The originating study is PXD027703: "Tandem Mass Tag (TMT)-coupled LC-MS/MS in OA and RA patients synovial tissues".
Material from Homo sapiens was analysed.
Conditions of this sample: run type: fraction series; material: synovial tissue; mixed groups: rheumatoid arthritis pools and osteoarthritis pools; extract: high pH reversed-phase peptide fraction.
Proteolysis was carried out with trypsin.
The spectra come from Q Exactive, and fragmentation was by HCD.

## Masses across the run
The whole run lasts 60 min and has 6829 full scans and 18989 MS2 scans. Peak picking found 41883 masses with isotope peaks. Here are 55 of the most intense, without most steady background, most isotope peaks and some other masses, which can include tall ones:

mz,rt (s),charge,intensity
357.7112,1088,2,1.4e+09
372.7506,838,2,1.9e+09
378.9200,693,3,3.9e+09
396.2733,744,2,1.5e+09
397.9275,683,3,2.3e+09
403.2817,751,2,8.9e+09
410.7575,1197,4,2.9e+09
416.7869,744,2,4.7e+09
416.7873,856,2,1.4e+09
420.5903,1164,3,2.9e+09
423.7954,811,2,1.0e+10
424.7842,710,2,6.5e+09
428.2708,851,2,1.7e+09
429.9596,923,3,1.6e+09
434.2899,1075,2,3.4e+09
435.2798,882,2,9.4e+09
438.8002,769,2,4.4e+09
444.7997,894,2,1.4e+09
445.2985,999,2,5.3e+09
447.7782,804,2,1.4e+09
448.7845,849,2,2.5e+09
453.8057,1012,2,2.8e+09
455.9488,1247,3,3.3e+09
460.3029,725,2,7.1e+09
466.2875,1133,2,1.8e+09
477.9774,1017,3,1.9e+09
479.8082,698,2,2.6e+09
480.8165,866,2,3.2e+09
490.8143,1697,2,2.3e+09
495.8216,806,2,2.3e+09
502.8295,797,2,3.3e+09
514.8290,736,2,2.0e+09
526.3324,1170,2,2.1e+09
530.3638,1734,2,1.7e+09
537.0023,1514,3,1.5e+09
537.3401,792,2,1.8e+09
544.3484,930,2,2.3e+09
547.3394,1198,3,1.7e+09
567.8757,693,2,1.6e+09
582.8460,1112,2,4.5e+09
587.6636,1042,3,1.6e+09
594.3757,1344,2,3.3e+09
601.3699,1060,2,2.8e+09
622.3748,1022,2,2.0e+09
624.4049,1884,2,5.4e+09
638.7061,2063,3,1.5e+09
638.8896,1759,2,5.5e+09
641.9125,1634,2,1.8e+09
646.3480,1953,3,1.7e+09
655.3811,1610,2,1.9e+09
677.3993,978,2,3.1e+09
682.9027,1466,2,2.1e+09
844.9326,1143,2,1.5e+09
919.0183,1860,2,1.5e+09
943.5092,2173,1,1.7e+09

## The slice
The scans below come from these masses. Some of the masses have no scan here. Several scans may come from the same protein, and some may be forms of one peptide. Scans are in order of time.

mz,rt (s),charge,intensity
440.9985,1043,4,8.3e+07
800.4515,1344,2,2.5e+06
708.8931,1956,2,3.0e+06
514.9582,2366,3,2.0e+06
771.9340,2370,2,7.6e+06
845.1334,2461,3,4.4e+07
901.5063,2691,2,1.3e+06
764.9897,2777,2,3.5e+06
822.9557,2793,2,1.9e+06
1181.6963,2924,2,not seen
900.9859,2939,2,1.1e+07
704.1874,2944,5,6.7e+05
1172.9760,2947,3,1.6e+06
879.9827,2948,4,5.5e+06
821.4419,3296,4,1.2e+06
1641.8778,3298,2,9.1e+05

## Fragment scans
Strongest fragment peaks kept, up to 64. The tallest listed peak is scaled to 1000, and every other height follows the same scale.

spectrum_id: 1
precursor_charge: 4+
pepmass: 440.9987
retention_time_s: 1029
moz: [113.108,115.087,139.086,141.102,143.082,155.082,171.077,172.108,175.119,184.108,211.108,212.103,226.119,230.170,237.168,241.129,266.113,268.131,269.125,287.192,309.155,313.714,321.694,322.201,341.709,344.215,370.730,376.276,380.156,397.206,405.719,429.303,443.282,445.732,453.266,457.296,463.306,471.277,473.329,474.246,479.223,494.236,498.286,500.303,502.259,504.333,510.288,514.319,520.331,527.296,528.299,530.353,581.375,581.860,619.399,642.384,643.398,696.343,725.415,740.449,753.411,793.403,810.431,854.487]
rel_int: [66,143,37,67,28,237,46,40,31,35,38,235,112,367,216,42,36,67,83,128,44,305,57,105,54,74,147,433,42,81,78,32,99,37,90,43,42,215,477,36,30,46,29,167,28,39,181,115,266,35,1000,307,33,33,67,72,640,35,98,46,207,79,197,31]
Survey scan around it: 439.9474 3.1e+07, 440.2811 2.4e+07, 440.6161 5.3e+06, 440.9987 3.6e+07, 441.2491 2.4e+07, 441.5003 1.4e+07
Peak labels: no ion series assigned
Suggested sequence: none found

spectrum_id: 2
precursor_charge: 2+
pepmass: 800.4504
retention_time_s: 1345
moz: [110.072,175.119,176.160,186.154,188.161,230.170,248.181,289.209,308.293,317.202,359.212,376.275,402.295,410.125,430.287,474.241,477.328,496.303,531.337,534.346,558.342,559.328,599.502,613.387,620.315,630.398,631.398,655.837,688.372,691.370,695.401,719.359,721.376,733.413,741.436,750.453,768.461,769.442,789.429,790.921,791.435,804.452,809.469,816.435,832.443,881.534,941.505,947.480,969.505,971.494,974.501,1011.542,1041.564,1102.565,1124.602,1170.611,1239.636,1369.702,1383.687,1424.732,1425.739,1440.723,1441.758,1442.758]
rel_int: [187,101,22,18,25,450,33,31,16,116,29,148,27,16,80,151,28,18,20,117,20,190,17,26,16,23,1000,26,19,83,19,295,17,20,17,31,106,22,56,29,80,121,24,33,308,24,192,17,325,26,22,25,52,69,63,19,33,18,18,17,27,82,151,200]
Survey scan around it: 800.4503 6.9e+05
Peak labels: 376.275 is y1, 477.328 is y2, 534.346 is y3, 631.398 is y4, 768.461 is y5, 881.534 is y6, 1041.564 is y7, 1170.611 is y8, 317.202 is b1, 430.287 is b2, 559.328 is b3, 719.359 is b4, 832.443 is b5, 969.505 is b6, 613.387 is y4-18, 750.453 is y5-18, 289.209 is a1, 402.295 is a2, 531.337 is a3, 804.452 is a5, 941.505 is a6, 791.435 is parent-18^2, 110.072 is immonium H, 230.170 is whole tag
Suggested sequence: [+229.1629]-SLEC[+57.0215]LHPGTK[+229.1629] (very high)
From: Complement factor I (CFI, P05156)

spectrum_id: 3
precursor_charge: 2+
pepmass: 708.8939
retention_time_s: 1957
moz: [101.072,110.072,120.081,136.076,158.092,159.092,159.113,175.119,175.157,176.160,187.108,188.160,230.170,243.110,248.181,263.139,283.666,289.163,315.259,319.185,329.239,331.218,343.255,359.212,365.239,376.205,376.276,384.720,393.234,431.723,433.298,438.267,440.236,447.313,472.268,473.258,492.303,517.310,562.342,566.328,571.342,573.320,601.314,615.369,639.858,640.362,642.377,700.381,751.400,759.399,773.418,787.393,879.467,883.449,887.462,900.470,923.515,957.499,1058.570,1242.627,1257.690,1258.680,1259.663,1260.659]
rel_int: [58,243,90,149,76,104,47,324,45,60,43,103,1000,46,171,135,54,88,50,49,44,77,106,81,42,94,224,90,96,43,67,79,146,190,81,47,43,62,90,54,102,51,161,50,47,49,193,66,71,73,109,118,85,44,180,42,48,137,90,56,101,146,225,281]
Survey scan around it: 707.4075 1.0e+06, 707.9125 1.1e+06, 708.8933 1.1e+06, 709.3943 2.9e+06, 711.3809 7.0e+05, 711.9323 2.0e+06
Peak labels: 175.119 is y1, 517.310 is y5, 1058.570 is y9, 359.212 is b1, 473.258 is b2, 601.314 is b3, 787.393 is b4, 900.470 is b5, 957.499 is b6, 158.092 is y1-17, 883.449 is b5-17, 331.218 is a1, 573.320 is a3, 759.399 is a4, 700.381 is parent-17^2, 101.072 is immonium Q, 159.092 is immonium W, 230.170 is whole tag
Suggested sequence: [+229.1629]-ENQWLGVSVR (very high)
From: Integrin alpha-7 (ITGA7, Q13683)

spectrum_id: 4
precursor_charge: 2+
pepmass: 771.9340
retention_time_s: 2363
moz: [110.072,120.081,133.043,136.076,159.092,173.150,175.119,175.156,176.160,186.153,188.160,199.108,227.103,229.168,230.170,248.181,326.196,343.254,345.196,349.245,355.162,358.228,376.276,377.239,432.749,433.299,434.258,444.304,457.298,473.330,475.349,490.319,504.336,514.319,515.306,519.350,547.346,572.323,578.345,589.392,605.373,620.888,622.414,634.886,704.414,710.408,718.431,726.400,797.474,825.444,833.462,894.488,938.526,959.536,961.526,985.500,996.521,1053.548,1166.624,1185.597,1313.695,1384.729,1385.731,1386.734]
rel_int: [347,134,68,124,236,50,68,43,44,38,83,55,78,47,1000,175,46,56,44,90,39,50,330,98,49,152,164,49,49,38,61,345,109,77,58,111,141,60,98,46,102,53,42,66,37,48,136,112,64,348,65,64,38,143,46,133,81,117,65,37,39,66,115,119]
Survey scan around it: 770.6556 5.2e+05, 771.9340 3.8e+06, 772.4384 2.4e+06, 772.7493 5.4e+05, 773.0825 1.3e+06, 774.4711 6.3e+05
Peak labels: 376.276 is y1, 490.319 is y2, 718.431 is y4, 833.462 is y5, 996.521 is y6, 1166.624 is y8, 377.239 is b1, 434.258 is b2, 547.346 is b3, 710.408 is b4, 825.444 is b5, 938.526 is b6, 1053.548 is b7, 349.245 is a1, 519.350 is a3, 120.081 is immonium F, 136.076 is immonium Y, 230.170 is whole tag
Suggested sequence: [+229.1629]-FGIYDIDNK[+229.1629] (very high)
From: Copine-1 (CPNE1, Q99829)

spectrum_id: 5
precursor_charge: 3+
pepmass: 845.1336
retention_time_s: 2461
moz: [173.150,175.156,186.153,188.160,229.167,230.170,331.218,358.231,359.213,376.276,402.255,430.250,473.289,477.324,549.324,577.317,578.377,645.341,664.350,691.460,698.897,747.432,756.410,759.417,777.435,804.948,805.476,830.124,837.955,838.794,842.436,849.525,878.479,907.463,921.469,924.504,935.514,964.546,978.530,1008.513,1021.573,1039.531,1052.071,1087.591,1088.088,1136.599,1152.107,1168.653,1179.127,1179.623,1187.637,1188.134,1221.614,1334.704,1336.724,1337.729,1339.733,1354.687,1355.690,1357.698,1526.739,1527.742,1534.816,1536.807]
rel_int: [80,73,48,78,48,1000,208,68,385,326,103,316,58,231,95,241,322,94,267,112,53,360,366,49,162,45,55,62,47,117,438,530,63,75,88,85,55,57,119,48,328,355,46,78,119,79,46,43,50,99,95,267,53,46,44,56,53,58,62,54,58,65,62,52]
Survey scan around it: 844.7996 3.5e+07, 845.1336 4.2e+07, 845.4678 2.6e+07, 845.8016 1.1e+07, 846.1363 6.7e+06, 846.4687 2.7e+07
Peak labels: no ion series assigned
Suggested sequence: none found

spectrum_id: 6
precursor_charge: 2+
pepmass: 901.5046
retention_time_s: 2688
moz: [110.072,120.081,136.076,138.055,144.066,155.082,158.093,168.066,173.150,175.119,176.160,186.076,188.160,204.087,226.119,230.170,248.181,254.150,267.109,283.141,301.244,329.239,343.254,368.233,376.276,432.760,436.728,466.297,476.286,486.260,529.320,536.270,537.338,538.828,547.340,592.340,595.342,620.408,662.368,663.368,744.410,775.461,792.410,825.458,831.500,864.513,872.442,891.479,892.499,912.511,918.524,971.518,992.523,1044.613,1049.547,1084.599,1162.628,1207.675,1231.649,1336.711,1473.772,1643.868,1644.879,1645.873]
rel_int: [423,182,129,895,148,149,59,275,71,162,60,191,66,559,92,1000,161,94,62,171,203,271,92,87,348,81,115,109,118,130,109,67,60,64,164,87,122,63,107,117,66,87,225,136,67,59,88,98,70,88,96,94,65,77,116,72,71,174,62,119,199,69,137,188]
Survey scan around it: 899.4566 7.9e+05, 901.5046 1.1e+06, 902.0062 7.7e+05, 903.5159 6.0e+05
Peak labels: 175.119 is y1, 476.286 is y4, 831.500 is y7, 1044.613 is y9, 1207.675 is y10, 1336.711 is y11, 1473.772 is y12, 329.239 is b1, 466.297 is b2, 595.342 is b3, 872.442 is b5, 971.518 is b6, 486.260 is b6^2, 1084.599 is b7, 158.093 is y1-17, 301.244 is a1, 892.499 is parent-18^2, 110.072 is immonium H, 136.076 is immonium Y, 230.170 is whole tag
Suggested sequence: [+229.1629]-VHEYNVLLETLSR (very high)
From: Alpha-2-macroglobulin receptor-associated protein (LRPAP1, P30533)

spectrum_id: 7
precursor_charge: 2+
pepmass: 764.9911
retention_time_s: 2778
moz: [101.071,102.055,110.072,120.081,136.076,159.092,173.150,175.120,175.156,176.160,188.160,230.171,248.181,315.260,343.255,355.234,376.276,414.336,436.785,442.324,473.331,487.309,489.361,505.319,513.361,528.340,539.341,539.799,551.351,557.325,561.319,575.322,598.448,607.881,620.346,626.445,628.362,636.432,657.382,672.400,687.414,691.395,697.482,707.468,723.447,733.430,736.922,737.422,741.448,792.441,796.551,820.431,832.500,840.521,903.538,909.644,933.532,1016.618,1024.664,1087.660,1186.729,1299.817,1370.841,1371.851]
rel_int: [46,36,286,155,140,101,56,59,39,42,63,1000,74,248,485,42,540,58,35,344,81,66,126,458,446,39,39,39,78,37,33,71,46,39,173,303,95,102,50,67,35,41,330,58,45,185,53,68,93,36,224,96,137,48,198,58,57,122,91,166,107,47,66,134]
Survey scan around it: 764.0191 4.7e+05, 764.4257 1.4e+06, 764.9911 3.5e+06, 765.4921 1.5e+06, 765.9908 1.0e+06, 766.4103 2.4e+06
Peak labels: 376.276 is y1, 505.319 is y2, 620.346 is y3, 733.430 is y4, 832.500 is y5, 903.538 is y6, 1016.618 is y7, 1087.660 is y8, 1186.729 is y9, 343.255 is b1, 442.324 is b2, 513.361 is b3, 626.445 is b4, 697.482 is b5, 796.551 is b6, 909.644 is b7, 1024.664 is b8, 487.309 is y2-18, 315.260 is a1, 598.448 is a4, 355.234 is VALA internal, 102.055 is immonium E, 230.171 is whole tag
Suggested sequence: [+229.1629]-LVALAVIDEK[+229.1629] (very high)
From: Protein disulfide-isomerase TMX3 (TMX3, Q96JJ7)

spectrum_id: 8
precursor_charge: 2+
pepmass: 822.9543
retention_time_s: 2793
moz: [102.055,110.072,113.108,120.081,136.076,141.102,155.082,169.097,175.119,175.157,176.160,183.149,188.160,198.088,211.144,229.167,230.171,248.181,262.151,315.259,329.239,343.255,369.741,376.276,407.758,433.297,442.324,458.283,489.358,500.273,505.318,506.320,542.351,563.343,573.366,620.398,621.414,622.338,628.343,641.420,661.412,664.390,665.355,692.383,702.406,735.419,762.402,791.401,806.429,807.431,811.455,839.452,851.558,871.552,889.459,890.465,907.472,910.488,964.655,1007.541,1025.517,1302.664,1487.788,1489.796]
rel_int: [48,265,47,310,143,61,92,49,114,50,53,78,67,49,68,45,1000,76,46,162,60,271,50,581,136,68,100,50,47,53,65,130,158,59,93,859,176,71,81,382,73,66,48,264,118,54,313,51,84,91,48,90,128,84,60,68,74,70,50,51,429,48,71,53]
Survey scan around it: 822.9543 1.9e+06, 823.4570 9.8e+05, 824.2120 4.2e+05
Peak labels: 376.276 is y1, 620.398 is y3, 735.419 is y4, 1302.664 is y9, 343.255 is b1, 506.320 is b2, 563.343 is b3, 692.383 is b4, 839.452 is b5, 910.488 is b6, 1025.517 is b7, 315.259 is a1, 664.390 is a4, 811.455 is a5, 102.055 is immonium E, 120.081 is immonium F, 136.076 is immonium Y, 230.171 is whole tag
Suggested sequence: [+229.1629]-LYGEFADPFK[+229.1629] (very high)
From: Nuclear pore complex protein Nup155 (NUP155, O75694)

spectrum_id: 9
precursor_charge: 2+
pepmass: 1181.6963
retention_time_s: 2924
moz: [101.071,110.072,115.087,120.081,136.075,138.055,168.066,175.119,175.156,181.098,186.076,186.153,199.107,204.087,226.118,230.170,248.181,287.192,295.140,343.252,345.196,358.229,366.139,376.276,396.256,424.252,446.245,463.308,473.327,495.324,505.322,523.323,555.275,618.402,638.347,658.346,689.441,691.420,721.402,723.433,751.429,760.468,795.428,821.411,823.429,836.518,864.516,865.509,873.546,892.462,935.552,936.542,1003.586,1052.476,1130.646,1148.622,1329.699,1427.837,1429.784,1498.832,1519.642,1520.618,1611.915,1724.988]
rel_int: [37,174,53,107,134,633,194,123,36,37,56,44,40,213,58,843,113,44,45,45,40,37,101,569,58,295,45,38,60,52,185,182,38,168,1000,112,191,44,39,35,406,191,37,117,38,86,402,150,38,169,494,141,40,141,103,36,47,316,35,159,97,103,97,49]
Peak labels: 376.276 is y1, 505.322 is y2, 618.402 is y3, 689.441 is y4, 760.468 is y5, 1427.837 is y11, 287.192 is b1, 424.252 is b2, 523.323 is b3, 638.347 is b4, 751.429 is b5, 864.516 is b6, 935.552 is b7, 396.256 is a2, 495.324 is a3, 723.433 is a5, 836.518 is a6, 181.098 is PT-18 internal, 199.107 is PT internal, 555.275 is PTVQE internal, 101.071 is immonium Q, 110.072 is immonium H, 230.170 is whole tag
Suggested sequence: [+229.1629]-GHVDILAPTVQELAALEK[+229.1629] (very high)
From: ATP-dependent RNA helicase DDX1 (DDX1, Q92499)

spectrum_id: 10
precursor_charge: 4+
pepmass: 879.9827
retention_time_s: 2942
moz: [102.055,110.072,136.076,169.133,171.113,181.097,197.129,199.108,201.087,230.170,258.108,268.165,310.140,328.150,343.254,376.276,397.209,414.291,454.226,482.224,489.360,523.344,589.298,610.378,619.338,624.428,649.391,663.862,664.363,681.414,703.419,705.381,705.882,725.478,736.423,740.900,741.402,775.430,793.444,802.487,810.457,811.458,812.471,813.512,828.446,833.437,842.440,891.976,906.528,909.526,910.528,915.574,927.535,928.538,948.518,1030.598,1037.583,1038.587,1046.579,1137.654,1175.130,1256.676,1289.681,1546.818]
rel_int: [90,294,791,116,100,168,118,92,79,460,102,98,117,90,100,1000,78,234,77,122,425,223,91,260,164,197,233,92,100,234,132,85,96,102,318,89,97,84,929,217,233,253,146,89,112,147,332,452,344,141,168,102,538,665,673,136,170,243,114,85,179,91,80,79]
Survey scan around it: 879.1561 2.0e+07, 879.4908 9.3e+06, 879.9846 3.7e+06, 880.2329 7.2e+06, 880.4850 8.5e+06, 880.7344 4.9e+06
Peak labels: 376.276 is y1, 489.360 is y2, 649.391 is y3, 736.423 is y4, 793.444 is y5, 906.528 is y6, 703.419 is b5, 802.487 is b6, 915.574 is b7, 1030.598 is b8, 1289.681 is b11, 1546.818 is b14, 842.440 is b15^2, 891.976 is b16^2, 948.518 is b17^2, 1046.579 is b19^2, 1175.130 is b22^2, 775.430 is y5-18, 833.437 is b15-18^2, 1037.583 is b19-18^2, 169.133 is PV-28 internal, 171.113 is VA internal, 197.129 is PV internal, 201.087 is AE internal, 258.108 is AEG internal, 268.165 is PVA internal, 397.209 is PVAE internal, 102.055 is immonium E, 110.072 is immonium H, 136.076 is immonium Y, 230.170 is whole tag
Suggested sequence: [+229.1629]-TLTGTVIDSGDGVTHVIPVAEGYVIGSC[+57.0215]IK[+229.1629] (very high)
From: Actin-related protein 3 (ACTR3, P61158)

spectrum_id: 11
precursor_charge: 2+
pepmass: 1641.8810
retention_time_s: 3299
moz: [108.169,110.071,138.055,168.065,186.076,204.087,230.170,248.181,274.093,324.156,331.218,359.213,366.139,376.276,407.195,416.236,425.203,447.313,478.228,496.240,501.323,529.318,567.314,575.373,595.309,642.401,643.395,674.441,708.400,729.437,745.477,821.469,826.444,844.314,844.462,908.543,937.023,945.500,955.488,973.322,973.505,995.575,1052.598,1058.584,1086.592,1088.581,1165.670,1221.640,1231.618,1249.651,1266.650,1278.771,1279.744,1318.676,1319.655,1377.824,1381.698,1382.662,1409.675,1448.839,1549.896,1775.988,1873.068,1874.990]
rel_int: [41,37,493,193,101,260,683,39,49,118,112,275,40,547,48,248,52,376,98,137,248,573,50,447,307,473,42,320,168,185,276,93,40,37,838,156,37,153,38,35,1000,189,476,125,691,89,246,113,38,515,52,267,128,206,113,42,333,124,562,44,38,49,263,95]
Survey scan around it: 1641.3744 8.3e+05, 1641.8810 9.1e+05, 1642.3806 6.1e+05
Peak labels: 376.276 is y1, 447.313 is y2, 575.373 is y3, 674.441 is y4, 745.477 is y5, 908.543 is y6, 995.575 is y7, 1052.598 is y8, 1165.670 is y9, 1278.771 is y10, 1377.824 is y11, 1549.896 is y13, 1775.988 is y15, 1873.068 is y16, 937.023 is y16^2, 359.213 is b1, 416.236 is b2, 529.318 is b3, 642.401 is b4, 729.437 is b5, 844.462 is b6, 973.505 is b7, 1086.592 is b8, 1249.651 is b9, 1409.675 is b10, 826.444 is b6-18, 955.488 is b7-18, 331.218 is a1, 501.323 is a3, 324.156 is PPE internal, 425.203 is PPET internal, 496.240 is PPETA internal, 595.309 is PPETAV internal, 230.170 is whole tag
Suggested sequence: [+229.1629]-EGILSDEIYC[+57.0215]PPETAVLLGSYAVQAK[+229.1629] isolated at M+1 (very high)
From: Ezrin (EZR, P15311)

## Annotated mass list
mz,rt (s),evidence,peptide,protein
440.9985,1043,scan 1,unassigned,-
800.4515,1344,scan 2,[+229.1629]-SLEC[+57.0215]LHPGTK[+229.1629],CFI
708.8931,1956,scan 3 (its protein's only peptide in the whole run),[+229.1629]-ENQWLGVSVR,ITGA7 (rests on one peptide)
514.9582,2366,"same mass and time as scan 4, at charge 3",[+229.1629]-FGIYDIDNK[+229.1629],CPNE1
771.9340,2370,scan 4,[+229.1629]-FGIYDIDNK[+229.1629],CPNE1
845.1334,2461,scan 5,unassigned,-
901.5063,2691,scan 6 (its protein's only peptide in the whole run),[+229.1629]-VHEYNVLLETLSR,LRPAP1 (rests on one peptide)
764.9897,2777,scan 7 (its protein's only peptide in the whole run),[+229.1629]-LVALAVIDEK[+229.1629],TMX3 (rests on one peptide)
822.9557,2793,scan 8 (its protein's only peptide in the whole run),[+229.1629]-LYGEFADPFK[+229.1629],NUP155 (rests on one peptide)
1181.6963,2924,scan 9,[+229.1629]-GHVDILAPTVQELAALEK[+229.1629],DDX1
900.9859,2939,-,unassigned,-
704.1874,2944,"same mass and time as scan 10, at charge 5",[+229.1629]-TLTGTVIDSGDGVTHVIPVAEGYVIGSC[+57.0215]IK[+229.1629],ACTR3
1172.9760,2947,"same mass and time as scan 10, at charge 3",[+229.1629]-TLTGTVIDSGDGVTHVIPVAEGYVIGSC[+57.0215]IK[+229.1629],ACTR3
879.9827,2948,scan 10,[+229.1629]-TLTGTVIDSGDGVTHVIPVAEGYVIGSC[+57.0215]IK[+229.1629],ACTR3
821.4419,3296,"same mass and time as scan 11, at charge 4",[+229.1629]-EGILSDEIYC[+57.0215]PPETAVLLGSYAVQAK[+229.1629] isolated at M+1,EZR
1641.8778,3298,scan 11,[+229.1629]-EGILSDEIYC[+57.0215]PPETAVLLGSYAVQAK[+229.1629] isolated at M+1,EZR